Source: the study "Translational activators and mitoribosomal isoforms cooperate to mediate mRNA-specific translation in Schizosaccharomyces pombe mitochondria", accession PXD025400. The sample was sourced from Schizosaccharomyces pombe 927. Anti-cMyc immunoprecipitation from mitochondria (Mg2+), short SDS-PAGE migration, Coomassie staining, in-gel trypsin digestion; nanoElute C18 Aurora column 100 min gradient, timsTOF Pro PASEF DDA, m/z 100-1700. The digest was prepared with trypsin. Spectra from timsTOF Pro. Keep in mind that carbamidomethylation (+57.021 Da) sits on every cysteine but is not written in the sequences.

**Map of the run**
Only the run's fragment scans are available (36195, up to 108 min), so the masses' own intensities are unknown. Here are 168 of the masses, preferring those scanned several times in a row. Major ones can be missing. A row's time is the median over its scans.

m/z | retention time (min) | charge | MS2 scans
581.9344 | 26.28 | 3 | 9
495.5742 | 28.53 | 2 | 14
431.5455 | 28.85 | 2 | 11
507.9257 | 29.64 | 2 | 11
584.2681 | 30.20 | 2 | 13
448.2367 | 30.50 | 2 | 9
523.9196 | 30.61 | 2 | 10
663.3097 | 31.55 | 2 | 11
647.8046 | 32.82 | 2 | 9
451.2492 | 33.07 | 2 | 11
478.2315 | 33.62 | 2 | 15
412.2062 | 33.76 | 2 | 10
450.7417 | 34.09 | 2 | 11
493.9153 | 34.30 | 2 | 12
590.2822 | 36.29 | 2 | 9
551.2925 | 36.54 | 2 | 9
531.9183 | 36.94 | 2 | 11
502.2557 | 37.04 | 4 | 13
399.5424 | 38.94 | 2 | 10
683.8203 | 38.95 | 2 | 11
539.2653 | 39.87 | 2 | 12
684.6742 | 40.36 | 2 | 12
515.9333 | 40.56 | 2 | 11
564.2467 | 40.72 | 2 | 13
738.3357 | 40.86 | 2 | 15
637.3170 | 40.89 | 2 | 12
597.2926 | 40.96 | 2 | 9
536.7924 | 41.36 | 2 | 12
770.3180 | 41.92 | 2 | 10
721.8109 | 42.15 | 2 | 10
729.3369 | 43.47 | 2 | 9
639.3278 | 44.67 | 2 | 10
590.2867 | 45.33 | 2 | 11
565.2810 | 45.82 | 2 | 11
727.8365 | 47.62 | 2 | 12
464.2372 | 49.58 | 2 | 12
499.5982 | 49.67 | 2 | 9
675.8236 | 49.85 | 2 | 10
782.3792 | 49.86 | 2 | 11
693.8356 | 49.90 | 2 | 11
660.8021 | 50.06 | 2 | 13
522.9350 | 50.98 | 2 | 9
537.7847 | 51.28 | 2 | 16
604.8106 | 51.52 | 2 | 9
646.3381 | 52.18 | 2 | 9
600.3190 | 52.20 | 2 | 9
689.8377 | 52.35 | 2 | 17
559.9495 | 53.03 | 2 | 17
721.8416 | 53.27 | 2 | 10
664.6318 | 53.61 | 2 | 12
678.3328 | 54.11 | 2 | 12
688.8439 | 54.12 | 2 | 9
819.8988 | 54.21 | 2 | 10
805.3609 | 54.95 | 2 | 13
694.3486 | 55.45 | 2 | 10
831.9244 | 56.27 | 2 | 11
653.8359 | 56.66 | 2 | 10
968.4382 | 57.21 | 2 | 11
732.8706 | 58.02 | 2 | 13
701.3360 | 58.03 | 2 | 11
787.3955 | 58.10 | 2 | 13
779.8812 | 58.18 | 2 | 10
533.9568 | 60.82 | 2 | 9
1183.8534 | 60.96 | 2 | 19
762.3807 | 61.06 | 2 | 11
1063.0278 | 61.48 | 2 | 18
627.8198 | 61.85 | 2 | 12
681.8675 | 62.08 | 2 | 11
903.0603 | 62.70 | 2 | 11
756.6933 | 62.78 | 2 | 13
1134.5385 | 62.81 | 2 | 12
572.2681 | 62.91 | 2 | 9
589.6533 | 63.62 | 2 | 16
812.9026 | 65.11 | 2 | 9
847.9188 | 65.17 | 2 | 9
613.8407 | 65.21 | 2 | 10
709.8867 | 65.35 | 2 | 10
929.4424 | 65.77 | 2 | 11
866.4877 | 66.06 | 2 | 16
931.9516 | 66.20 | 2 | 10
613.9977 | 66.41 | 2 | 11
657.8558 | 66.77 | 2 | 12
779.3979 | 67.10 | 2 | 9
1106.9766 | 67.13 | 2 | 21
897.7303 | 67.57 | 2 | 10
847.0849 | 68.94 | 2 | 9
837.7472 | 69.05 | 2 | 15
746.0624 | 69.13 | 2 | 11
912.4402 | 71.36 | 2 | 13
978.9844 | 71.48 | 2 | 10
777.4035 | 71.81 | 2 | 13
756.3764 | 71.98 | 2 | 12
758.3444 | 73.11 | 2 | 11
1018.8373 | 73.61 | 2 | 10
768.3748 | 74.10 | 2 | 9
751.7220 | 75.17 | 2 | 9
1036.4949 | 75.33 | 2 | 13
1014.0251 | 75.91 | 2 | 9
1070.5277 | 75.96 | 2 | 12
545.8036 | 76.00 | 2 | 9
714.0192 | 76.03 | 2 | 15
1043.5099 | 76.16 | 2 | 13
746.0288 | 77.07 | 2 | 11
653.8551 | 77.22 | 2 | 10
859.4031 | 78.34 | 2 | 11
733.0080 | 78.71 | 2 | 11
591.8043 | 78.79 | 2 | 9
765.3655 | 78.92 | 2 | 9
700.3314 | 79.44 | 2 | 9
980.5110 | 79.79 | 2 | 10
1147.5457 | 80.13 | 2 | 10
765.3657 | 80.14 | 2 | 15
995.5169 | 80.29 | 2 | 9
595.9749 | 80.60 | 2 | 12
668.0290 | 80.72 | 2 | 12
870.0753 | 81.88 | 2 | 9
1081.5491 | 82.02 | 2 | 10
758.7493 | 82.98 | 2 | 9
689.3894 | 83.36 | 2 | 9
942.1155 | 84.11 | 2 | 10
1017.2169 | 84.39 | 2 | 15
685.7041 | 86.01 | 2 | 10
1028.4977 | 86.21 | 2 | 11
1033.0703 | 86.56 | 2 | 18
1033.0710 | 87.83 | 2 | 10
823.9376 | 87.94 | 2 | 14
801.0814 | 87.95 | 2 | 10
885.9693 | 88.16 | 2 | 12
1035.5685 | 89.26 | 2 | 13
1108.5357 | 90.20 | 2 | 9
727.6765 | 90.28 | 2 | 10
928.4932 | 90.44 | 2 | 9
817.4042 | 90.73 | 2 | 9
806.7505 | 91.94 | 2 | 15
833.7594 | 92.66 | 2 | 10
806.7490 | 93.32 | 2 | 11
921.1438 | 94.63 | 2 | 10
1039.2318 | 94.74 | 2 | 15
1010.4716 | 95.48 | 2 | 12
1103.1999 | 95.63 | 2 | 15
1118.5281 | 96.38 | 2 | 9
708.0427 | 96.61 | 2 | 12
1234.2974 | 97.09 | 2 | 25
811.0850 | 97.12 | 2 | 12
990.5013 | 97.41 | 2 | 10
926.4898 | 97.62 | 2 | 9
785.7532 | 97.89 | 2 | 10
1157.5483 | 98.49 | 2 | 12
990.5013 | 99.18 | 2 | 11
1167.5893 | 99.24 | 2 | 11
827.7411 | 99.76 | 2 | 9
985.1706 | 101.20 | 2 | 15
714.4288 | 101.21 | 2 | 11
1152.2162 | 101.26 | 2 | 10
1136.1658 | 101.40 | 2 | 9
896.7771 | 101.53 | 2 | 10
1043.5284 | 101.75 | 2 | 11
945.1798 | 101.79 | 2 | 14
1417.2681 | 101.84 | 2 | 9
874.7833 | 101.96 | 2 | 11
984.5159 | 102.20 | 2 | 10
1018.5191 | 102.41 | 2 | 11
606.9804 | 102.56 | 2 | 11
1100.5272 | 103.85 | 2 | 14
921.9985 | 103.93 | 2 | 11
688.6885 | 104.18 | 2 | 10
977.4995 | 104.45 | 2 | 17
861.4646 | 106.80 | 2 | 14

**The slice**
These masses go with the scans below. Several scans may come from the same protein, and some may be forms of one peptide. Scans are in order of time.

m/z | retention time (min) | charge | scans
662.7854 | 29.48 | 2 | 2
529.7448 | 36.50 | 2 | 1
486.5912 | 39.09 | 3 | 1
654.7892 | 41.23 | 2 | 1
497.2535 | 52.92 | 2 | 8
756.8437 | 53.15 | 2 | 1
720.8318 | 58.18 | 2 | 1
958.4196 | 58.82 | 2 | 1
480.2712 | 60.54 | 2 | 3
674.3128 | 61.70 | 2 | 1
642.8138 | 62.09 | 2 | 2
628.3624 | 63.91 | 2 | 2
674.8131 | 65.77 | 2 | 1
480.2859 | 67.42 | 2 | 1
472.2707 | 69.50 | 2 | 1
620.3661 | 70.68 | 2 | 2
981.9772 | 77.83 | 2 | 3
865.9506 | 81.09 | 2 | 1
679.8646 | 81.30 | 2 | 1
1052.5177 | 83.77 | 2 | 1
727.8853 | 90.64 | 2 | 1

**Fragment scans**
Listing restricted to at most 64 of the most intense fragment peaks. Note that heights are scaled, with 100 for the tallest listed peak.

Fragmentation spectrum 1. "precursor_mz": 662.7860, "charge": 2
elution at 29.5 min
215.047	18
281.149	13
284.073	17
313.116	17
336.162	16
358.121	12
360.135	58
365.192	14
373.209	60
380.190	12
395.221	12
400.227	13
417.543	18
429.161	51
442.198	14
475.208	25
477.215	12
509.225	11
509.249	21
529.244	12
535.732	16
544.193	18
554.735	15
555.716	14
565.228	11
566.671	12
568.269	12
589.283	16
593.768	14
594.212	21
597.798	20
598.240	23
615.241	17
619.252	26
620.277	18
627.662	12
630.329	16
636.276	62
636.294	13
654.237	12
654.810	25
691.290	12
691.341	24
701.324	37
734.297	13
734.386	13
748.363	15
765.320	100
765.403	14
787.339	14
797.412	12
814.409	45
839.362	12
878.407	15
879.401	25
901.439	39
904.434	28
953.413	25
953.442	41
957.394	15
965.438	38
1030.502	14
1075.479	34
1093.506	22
Assignment: ACQSIEQEM(ox)GR
Confidence: near certain, 99%
Source protein: Folic acid synthesis protein fol1 (fol1, Q4LB35)
Annotation: 636.28: y5 | 765.32: y6 | 878.41: y7 | 965.44: y8 | 1093.51: y9 | 360.14: b3 | 619.25: y5-NH3 | 701.32: y6-CH4SO | 814.41: y7-CH4SO | 901.44: y8-CH4SO | 1075.48: y9-H2O | 429.16: b4-H2O

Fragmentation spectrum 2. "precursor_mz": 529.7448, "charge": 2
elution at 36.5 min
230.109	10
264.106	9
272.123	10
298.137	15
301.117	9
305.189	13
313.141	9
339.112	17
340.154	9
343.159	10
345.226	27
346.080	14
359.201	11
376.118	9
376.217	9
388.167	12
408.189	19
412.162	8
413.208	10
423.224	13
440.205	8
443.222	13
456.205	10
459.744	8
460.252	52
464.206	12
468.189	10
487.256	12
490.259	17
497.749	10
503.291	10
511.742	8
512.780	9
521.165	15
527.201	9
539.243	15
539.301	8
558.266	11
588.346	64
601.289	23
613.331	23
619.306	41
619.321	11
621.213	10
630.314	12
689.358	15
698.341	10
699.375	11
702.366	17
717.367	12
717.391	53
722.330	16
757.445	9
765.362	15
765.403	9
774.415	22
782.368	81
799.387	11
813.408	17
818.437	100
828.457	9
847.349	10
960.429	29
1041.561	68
Assignment: EFYENAGTK
Confidence: very likely, 85%
Source protein: Putative monoglyceride lipase (mgl1, O94305)
Annotation: 376.22: y4 | 490.26: y5 | 619.31: y6 | 782.37: y7 | 601.29: y6-H2O

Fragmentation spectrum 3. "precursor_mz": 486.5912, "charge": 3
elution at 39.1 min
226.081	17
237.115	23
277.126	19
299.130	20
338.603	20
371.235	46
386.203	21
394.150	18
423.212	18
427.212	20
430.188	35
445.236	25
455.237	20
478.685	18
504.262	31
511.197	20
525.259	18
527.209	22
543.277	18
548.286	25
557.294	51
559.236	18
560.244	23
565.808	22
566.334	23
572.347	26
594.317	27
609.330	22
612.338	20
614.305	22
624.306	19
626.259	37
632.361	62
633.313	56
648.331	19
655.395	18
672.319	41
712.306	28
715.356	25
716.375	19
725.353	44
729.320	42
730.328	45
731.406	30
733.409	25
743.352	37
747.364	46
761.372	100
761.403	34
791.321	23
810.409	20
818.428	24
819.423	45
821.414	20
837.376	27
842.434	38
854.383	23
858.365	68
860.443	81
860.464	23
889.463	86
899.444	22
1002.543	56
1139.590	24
Assignment: NNVQLAGEKDELK
Confidence: near certain, 99%
Source protein: Folic acid synthesis protein fol1 (fol1, Q4LB35)
Annotation: 504.26: y4 | 632.36: y5 | 761.40: y6 | 818.43: y7 | 889.46: y8 | 445.24: y8^2 | 1002.54: y9 | 565.81: y10^2 | 371.24: y3-H2O | 557.29: y10-NH3^2 | 386.20: internal-AGEK

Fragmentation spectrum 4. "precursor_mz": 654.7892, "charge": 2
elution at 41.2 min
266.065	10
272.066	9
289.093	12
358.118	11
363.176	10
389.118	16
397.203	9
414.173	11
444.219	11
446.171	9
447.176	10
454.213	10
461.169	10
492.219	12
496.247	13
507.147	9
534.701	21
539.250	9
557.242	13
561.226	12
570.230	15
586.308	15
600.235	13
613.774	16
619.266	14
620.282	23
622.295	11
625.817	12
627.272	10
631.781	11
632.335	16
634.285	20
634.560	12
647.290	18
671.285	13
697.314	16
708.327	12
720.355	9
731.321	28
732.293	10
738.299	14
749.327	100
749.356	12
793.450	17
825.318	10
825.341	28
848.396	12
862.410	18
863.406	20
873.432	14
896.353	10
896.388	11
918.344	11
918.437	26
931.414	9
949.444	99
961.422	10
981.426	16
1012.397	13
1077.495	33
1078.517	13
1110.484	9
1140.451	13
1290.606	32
Relative to scan 1, this peptide measures about 15.99 Da lighter. Shifted by that mass: that scan's y5 to 620.28, y6 to 749.33, y7 to 862.41, y8 to 949.44, y9 to 1077.50.
Assignment: ACQSIEQEMGR
Confidence: near certain, 99%
Source protein: Folic acid synthesis protein fol1 (fol1, Q4LB35)
Annotation: 363.18: y3 | 492.22: y4 | 620.28: y5 | 749.33: y6 | 862.41: y7 | 949.44: y8 | 1077.50: y9 | 539.25: y9^2 | 619.27: y10^2 | 731.32: y6-H2O | 732.29: y6-NH3 | 931.41: y8-H2O | 671.29: b6-H2O | 446.17: internal-QEMG

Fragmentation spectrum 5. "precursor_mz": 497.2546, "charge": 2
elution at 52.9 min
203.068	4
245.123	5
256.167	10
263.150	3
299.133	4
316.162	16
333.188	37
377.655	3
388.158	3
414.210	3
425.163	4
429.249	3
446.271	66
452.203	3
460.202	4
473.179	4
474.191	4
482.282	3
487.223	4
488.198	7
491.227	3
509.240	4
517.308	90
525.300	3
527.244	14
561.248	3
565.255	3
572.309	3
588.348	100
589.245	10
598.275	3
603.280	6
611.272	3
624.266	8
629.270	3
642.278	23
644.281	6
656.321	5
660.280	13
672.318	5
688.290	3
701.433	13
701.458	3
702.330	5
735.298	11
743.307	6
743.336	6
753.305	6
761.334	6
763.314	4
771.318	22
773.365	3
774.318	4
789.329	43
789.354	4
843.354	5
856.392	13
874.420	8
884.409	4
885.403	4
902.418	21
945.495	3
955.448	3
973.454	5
Assignment: unassigned

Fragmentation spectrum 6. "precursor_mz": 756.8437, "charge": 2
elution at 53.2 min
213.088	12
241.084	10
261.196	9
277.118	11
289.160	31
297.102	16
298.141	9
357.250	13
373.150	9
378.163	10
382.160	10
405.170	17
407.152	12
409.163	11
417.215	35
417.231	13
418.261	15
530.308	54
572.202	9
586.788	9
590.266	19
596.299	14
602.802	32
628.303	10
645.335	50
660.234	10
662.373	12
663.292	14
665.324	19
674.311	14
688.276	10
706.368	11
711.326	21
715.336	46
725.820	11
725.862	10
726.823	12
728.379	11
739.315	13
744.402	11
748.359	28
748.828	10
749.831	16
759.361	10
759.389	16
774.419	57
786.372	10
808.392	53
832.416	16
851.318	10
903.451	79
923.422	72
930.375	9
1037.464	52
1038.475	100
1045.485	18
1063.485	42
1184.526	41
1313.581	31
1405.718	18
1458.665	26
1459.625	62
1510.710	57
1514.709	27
Assignment: AQEFNDYDLQNR
Confidence: near certain, 99%
Source protein: Uncharacterized protein C11E3.14 (SPAC11E3.14, O13693)
Annotation: 289.16: y2 | 417.22: y3 | 530.31: y4 | 645.34: y5 | 808.39: y6 | 923.42: y7 | 1037.46: y8 | 1184.53: y9 | 1313.58: y10 | 590.27: b5 | 628.30: y5-NH3 | 851.32: b7-NH3

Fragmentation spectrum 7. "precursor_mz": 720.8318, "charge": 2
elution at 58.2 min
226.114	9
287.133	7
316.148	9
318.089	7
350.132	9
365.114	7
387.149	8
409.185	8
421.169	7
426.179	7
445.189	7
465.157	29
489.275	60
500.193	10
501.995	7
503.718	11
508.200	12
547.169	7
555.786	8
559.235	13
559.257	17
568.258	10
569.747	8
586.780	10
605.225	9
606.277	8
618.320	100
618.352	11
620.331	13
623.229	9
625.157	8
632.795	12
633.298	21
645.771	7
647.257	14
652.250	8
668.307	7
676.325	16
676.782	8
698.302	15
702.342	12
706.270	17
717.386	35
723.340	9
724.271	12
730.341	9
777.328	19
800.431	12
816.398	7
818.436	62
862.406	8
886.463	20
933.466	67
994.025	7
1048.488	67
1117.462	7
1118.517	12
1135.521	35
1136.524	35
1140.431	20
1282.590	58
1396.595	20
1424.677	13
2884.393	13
Assignment: SAFSDDTVESAVGR
Confidence: near certain, 99%
Source protein: Uncharacterized protein C11E3.14 (SPAC11E3.14, O13693)
Annotation: 489.28: y5 | 618.32: y6 | 717.39: y7 | 818.44: y8 | 933.47: y9 | 1048.49: y10 | 1135.52: y11 | 568.26: y11^2 | 1282.59: y12 | 508.20: b5 | 623.23: b6 | 724.27: b7 | 800.43: y8-H2O | 559.26: y11-H2O^2 | 632.80: y12-H2O^2 | 668.31: y13-H2O^2 | 605.23: b6-H2O | 706.27: b7-H2O | 316.15: internal-DTV | 350.13: internal-FSD | 421.17: internal-AFSD | 445.19: internal-DTVE | 465.16: internal-FSDD | 1136.52: y11 iso1

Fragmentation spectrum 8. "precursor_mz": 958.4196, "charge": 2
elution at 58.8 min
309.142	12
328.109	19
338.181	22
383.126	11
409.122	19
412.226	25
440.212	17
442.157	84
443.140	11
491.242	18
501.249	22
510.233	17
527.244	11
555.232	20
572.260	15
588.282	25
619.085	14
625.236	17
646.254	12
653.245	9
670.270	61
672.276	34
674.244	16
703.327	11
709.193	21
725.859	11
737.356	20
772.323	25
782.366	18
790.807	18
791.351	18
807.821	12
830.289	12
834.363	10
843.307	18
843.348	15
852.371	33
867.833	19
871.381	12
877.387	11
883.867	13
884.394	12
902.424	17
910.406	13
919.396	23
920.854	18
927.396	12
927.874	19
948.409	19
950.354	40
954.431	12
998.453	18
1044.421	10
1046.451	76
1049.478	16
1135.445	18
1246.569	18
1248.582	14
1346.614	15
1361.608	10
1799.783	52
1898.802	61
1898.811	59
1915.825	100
Assignment: DPDNLDTVQSENSYYR
Confidence: near certain, 99%
Source protein: Uncharacterized protein C9.08c (SPAC9.08c, Q9UT20)
Annotation: 338.18: y2 | 501.25: y3 | 588.28: y4 | 1046.45: y8 | 1246.57: y10 | 1361.61: y11 | 852.37: y14^2 | 328.11: b3 | 442.16: b4 | 555.23: b5 | 670.27: b6 | 998.45: b9 | 653.25: b6-NH3 | 527.24: a5 | 1915.83: parent | 440.21: internal-PDNL

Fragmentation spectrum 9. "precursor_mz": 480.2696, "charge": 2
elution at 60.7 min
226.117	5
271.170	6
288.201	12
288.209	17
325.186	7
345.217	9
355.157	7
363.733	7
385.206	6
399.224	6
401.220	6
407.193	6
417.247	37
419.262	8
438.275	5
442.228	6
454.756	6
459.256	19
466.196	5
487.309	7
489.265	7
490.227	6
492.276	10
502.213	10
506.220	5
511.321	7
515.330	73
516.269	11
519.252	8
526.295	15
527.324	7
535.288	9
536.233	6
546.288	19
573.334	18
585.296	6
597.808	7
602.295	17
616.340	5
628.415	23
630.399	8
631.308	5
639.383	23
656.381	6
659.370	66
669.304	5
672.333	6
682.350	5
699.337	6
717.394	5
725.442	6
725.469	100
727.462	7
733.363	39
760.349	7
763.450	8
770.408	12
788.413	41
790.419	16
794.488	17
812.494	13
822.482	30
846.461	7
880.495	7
Assignment: M(ox)SPINLLR
Confidence: near certain, 99%
Source protein: Folic acid synthesis protein fol1 (fol1, Q4LB35)
Annotation: 288.20: y2 | 515.33: y4 | 628.42: y5 | 725.47: y6 | 812.49: y7 | 672.33: b6 | 794.49: y7-H2O | 325.19: internal-PIN

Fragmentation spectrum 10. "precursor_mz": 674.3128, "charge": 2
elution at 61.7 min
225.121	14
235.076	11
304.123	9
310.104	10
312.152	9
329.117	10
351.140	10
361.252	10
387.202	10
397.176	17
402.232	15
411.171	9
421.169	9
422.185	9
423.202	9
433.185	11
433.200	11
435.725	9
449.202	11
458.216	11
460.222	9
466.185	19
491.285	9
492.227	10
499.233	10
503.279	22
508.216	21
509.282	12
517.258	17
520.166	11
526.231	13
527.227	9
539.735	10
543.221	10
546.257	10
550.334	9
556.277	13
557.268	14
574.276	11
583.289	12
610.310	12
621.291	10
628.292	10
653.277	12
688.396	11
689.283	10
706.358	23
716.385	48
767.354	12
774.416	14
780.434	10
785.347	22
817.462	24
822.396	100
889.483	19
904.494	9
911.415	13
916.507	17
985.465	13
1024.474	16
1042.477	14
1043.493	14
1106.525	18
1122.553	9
Assignment: GFTGYFTGDASPK
Confidence: near certain, 99%
Source protein: Folic acid synthesis protein fol1 (fol1, Q4LB35)
Annotation: 402.23: y4 | 517.26: y5 | 574.28: y6 | 822.40: y8 | 985.47: y9 | 1042.48: y10 | 526.23: b5 | 556.28: y6-H2O | 1024.47: y10-H2O | 508.22: b5-H2O | 421.17: internal-FTGD

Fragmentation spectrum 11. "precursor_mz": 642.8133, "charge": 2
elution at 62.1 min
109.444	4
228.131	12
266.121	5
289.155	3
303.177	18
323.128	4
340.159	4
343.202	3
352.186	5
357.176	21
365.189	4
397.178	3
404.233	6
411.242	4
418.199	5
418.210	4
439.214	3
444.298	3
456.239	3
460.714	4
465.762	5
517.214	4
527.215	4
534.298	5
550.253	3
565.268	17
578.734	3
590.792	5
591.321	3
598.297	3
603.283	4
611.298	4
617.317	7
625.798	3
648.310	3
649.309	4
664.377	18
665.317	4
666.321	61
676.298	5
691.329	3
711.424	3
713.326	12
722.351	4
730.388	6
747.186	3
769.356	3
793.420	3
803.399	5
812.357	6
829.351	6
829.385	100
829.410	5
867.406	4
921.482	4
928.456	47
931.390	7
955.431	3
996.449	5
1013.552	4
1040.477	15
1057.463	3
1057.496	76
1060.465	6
Assignment: NIEVYTFDQR
Confidence: near certain, 99%
Source protein: Putative monoglyceride lipase (mgl1, O94305)
Annotation: 303.18: y2 | 418.21: y3 | 565.27: y4 | 666.32: y5 | 829.39: y6 | 928.46: y7 | 1057.50: y8 | 228.13: b2 | 357.18: b3 | 456.24: b4 | 648.31: y5-H2O | 812.36: y6-NH3 | 1040.48: y8-NH3 | 439.21: b4-NH3 | 527.22: internal-YTFD

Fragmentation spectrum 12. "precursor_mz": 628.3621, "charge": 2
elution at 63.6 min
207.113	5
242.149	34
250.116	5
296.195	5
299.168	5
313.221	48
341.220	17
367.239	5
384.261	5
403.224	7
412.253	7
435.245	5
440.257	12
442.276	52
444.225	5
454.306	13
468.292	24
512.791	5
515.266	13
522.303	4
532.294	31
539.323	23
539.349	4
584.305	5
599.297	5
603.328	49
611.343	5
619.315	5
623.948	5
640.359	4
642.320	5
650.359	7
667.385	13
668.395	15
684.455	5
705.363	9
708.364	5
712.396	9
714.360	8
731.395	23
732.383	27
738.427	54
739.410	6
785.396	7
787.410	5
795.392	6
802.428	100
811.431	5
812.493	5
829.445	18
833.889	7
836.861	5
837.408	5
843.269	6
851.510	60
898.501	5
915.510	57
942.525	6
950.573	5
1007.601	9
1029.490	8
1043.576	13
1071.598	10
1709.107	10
Assignment: LAGVIAQAPM(ox)LR
Confidence: near certain, 99%
Source protein: Putative monoglyceride lipase (mgl1, O94305)
Annotation: 435.25: y3 | 532.29: y4 | 603.33: y5 | 731.40: y6 | 802.43: y7 | 915.51: y8 | 1071.60: y10 | 242.15: b3 | 341.22: b4 | 454.31: b5 | 468.29: y4-CH4SO | 515.27: y4-NH3 | 714.36: y6-NH3 | 738.43: y7-CH4SO | 785.40: y7-NH3 | 851.51: y8-CH4SO | 898.50: y8-NH3 | 1007.60: y10-CH4SO

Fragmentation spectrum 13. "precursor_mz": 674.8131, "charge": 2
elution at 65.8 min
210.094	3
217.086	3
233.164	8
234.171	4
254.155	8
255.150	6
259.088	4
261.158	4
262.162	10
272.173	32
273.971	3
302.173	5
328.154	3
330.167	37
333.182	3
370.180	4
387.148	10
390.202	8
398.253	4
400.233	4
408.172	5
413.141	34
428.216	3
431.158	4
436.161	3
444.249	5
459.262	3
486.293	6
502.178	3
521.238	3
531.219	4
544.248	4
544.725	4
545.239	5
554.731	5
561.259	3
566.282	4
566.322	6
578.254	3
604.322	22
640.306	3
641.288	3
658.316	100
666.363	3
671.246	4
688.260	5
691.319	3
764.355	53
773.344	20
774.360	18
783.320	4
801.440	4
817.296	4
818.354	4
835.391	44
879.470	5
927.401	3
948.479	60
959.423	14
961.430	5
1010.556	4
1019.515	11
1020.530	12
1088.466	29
Assignment: FIEWDPSSDPR
Confidence: near certain, 99%
Source protein: Mitochondrial distribution and morphology protein 31 (mdm31, Q10070)
Annotation: 272.17: y2 | 561.26: y5 | 658.32: y6 | 773.34: y7 | 959.42: y8 | 1088.47: y9 | 261.16: b2 | 390.20: b3 | 640.31: y6-H2O | 641.29: y6-NH3 | 233.16: a2 | 431.16: internal-EWD
Looks chimeric with: TDIALACGFQPR (2+, m/z 674.84): 330.17: b3 | 400.23: y3 | 604.32: y5 | 764.36: y6 | 835.39: y7 | 948.48: y8 | 1019.52: y9

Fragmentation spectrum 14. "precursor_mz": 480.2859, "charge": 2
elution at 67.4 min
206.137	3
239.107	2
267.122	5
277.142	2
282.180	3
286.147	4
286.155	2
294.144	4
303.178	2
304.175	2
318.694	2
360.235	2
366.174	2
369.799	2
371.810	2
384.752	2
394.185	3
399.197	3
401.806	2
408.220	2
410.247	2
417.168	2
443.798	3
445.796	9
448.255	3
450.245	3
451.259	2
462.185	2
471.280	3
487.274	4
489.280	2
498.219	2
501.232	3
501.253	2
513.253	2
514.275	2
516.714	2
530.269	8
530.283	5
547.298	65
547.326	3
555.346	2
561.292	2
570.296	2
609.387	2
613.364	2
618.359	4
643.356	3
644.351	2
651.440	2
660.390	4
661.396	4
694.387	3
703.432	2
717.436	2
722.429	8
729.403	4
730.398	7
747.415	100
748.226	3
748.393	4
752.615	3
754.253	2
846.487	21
Assignment: LVSLPFQR
Confidence: near certain, 99%
Source protein: Nuclear transport factor 2 (ntf2, Q10100)
Annotation: 303.18: y2 | 450.25: y3 | 547.30: y4 | 660.39: y5 | 747.42: y6 | 846.49: y7 | 286.16: y2-NH3 | 530.27: y4-NH3 | 643.36: y5-NH3 | 729.40: y6-H2O | 730.40: y6-NH3 | 282.18: b3-H2O | 471.28: parent-H2O^2

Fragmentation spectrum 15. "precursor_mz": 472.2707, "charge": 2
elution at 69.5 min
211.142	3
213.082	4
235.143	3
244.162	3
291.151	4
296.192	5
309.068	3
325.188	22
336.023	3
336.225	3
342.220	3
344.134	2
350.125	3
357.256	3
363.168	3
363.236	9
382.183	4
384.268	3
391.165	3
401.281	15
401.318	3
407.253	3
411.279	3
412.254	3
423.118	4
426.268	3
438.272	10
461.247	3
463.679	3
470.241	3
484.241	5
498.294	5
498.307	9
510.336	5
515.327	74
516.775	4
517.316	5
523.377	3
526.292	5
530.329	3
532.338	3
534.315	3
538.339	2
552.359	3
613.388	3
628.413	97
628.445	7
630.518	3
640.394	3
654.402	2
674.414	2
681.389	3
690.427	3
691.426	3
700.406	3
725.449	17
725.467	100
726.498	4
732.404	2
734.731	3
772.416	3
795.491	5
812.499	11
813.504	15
Against scan 9, this peptide measures about 16.00 Da lighter. Recurring here: that scan's y4, y5, y6 and y7.
Assignment: MSPINLLR
Confidence: near certain, 99%
Source protein: Folic acid synthesis protein fol1 (fol1, Q4LB35)
Annotation: 401.28: y3 | 515.33: y4 | 628.41: y5 | 725.47: y6 | 363.24: y6^2 | 812.50: y7 | 498.31: y4-NH3 | 211.14: internal-PI | 325.19: internal-PIN | 438.27: internal-PINL

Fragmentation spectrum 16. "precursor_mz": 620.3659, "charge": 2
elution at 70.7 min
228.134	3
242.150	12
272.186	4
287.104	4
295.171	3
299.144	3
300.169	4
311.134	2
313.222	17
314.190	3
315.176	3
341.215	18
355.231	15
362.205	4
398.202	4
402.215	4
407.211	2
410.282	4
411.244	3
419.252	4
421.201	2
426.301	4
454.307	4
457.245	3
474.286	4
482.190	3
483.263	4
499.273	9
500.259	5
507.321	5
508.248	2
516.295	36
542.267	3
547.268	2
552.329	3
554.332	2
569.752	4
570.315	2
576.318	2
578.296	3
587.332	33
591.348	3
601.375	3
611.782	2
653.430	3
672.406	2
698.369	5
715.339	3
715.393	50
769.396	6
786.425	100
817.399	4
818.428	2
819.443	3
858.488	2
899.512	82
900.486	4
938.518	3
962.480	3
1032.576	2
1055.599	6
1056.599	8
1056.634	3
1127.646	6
Relative to scan 12, the neutral mass is about 15.99 Da lighter. Shared peaks include that scan's b3, b4 and b5. Moved by the same mass: scan 12's y4 to 516.30, y5 to 587.33, y6 to 715.39, y7 to 786.43, y8 to 899.51.
Assignment: LAGVIAQAPMLR
Confidence: near certain, 99%
Source protein: Putative monoglyceride lipase (mgl1, O94305)
Annotation: 516.30: y4 | 587.33: y5 | 715.39: y6 | 786.43: y7 | 899.51: y8 | 1055.60: y10 | 242.15: b3 | 341.22: b4 | 454.31: b5 | 402.22: y3-NH3 | 499.27: y4-NH3 | 570.32: y5-NH3 | 698.37: y6-NH3 | 769.40: y7-NH3 | 507.32: b6-H2O | 313.22: a4 | 228.13: internal-AGV | 1056.60: y10 iso1

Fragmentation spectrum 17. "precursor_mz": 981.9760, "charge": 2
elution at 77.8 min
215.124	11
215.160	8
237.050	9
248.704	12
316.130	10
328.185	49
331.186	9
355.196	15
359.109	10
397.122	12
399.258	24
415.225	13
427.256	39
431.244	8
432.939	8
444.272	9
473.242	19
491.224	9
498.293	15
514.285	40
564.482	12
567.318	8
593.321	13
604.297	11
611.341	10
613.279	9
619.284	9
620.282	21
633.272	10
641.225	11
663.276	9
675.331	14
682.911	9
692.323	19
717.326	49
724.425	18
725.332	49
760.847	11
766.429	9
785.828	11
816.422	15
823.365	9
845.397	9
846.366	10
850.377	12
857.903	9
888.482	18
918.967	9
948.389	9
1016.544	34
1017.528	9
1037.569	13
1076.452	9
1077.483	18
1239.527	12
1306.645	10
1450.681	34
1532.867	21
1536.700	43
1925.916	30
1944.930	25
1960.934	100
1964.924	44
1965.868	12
Assignment: VLDVSPLYETEPM(ox)YYK
Confidence: near certain, 99%
Source protein: Folic acid synthesis protein fol1 (fol1, Q4LB35)
Annotation: 473.24: y3 | 620.28: y4 | 717.33: y5 | 846.37: y6 | 1076.45: y8 | 1239.53: y9 | 725.33: y11^2 | 1536.70: y12 | 328.19: b3 | 427.26: b4 | 514.29: b5 | 611.34: b6 | 724.43: b7 | 1016.54: b9 | 593.32: b6-H2O | 399.26: a4 | 604.30: internal-PLYET

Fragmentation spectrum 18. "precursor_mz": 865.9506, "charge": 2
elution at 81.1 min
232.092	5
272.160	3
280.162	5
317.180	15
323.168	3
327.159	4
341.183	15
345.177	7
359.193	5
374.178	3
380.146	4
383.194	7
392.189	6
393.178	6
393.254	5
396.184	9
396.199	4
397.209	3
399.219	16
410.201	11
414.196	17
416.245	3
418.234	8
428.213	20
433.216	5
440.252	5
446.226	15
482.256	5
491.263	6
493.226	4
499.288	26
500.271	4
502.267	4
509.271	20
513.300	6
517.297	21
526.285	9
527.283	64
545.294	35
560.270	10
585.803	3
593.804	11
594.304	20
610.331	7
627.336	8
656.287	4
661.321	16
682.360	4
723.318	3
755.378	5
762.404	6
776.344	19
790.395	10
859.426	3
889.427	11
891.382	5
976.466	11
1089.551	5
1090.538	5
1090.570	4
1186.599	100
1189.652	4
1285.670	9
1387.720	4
Assignment: SSGITVPISIDTYYSK
Confidence: near certain, 99%
Source protein: Folic acid synthesis protein fol1 (fol1, Q4LB35)
Annotation: 397.21: y3 | 560.27: y4 | 661.32: y5 | 776.34: y6 | 889.43: y7 | 976.47: y8 | 1089.55: y9 | 1186.60: y10 | 593.80: y10^2 | 1285.67: y11 | 232.09: b3 | 345.18: b4 | 446.23: b5 | 545.29: b6 | 428.21: b5-H2O | 527.28: b6-H2O | 317.18: a4 | 517.30: a6 | 272.16: internal-GIT | 359.19: internal-SGIT | 380.15: internal-DTY | 493.23: internal-IDTY | 526.29: internal-PISID | 627.34: internal-PISIDT

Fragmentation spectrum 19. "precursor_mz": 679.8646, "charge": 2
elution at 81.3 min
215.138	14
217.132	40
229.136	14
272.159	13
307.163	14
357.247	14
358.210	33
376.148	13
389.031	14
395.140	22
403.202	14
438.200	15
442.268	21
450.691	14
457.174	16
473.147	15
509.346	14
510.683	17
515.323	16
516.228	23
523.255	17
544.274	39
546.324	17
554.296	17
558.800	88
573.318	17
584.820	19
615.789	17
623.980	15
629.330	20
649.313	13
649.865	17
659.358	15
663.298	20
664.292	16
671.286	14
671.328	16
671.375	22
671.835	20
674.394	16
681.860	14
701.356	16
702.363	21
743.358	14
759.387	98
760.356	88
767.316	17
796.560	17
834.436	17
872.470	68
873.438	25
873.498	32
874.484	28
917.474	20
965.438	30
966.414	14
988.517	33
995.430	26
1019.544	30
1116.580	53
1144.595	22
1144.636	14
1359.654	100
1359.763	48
Assignment: EIPFLGESEIPK
Confidence: near certain, 99%
Source protein: UBA domain-containing protein Mud1 (mud1, Q10256)
Annotation: 357.25: y3 | 573.32: y5 | 702.36: y6 | 759.39: y7 | 872.47: y8 | 1019.54: y9 | 1116.58: y10 | 558.80: y10^2 | 873.44: b8 | 215.14: a2 | 358.21: internal-IPF | 544.27: internal-PFLGE

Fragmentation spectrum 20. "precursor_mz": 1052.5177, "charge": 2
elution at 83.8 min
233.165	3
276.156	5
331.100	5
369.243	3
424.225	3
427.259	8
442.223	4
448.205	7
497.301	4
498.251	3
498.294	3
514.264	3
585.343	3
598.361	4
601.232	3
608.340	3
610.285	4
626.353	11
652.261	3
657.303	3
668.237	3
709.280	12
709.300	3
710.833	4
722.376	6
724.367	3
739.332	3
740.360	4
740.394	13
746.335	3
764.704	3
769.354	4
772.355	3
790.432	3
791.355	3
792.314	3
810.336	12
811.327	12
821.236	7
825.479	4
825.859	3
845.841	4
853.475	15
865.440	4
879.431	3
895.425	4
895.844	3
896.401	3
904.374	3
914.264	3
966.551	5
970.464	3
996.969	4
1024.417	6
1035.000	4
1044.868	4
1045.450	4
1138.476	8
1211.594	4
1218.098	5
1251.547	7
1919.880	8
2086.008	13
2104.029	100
Assignment: LAIEAGANIINDVTGGM(ox)GDEK
Confidence: near certain, 99%
Source protein: Folic acid synthesis protein fol1 (fol1, Q4LB35)
Annotation: 276.16: y2 | 448.21: y4 | 652.26: y6 | 709.28: y7 | 810.34: y8 | 1024.42: y10 | 1138.48: y11 | 1251.55: y12 | 1919.88: y19 | 427.26: b4 | 498.29: b5 | 626.35: b7 | 740.39: b8 | 853.48: b9 | 966.55: b10 | 746.34: y8-CH4SO | 792.31: y8-H2O | 608.34: b7-H2O | 722.38: b8-H2O | 598.36: a7 | 825.48: a9 | 2104.03: parent

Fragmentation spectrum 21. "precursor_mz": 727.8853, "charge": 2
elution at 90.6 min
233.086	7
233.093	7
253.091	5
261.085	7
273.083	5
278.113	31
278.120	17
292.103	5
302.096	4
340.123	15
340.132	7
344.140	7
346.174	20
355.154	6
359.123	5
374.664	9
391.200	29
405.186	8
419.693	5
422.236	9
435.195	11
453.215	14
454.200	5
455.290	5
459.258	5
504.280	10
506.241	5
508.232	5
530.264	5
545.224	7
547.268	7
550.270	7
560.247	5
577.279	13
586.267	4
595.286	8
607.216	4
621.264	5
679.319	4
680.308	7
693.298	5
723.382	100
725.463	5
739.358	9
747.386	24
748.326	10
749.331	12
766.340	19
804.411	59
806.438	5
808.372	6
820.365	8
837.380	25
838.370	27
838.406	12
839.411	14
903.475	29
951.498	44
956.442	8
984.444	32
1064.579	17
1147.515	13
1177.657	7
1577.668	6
Assignment: YNIILDPGFGFAK
Confidence: near certain, 99%
Source protein: Folic acid synthesis protein fol1 (fol1, Q4LB35)
Annotation: 422.24: y4 | 723.38: y7 | 838.41: y8 | 951.50: y9 | 1064.58: y10 | 1177.66: y11 | 278.11: b2 | 391.20: b3 | 504.28: b4 | 261.09: b2-NH3 | 506.24: internal-PGFGF | 577.28: internal-PGFGFA

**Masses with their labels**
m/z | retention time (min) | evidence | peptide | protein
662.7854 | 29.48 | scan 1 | ACQSIEQEM(ox)GR | fol1
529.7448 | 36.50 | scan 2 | EFYENAGTK | mgl1
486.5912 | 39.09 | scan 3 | NNVQLAGEKDELK | fol1
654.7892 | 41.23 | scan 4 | ACQSIEQEMGR | fol1
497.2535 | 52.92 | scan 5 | unassigned | -
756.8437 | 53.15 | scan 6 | AQEFNDYDLQNR | SPAC11E3.14
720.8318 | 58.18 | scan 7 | SAFSDDTVESAVGR | SPAC11E3.14
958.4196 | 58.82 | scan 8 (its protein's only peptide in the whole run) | DPDNLDTVQSENSYYR | SPAC9.08c (rests on one peptide)
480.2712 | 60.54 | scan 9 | M(ox)SPINLLR | fol1
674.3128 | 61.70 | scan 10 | GFTGYFTGDASPK | fol1
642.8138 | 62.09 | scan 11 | NIEVYTFDQR | mgl1
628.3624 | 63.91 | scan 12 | LAGVIAQAPM(ox)LR | mgl1
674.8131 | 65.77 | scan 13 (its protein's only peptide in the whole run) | FIEWDPSSDPR | mdm31 (rests on one peptide)
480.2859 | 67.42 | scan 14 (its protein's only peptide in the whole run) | LVSLPFQR | ntf2 (rests on one peptide)
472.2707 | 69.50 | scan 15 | MSPINLLR | fol1
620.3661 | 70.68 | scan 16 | LAGVIAQAPMLR | mgl1
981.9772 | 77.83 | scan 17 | VLDVSPLYETEPM(ox)YYK | fol1
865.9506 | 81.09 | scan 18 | SSGITVPISIDTYYSK | fol1
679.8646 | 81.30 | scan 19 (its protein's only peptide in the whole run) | EIPFLGESEIPK | mud1 (rests on one peptide)
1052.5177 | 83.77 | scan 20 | LAIEAGANIINDVTGGM(ox)GDEK | fol1
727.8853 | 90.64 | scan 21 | YNIILDPGFGFAK | fol1

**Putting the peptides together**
- Scans 1, 3, 4, 9, 10, 15, 17, 18, 20 and 21: 8 peptides of Folic acid synthesis protein fol1 (fol1, Q4LB35). These scans cover residues 87-99, 328-343, 359-377, 536-551, 555-575, 632-644 and 678-690 of its 733 residues.
- Scans 2, 11, 12 and 16: 3 peptides of Putative monoglyceride lipase (mgl1, O94305). These scans cover residues 44-53, 118-129 and 229-237 of its 378 residues.
- Scans 6 and 7: 2 peptides of Uncharacterized protein C11E3.14 (SPAC11E3.14, O13693). These scans cover residues 54-67 and 561-572 of its 588 residues.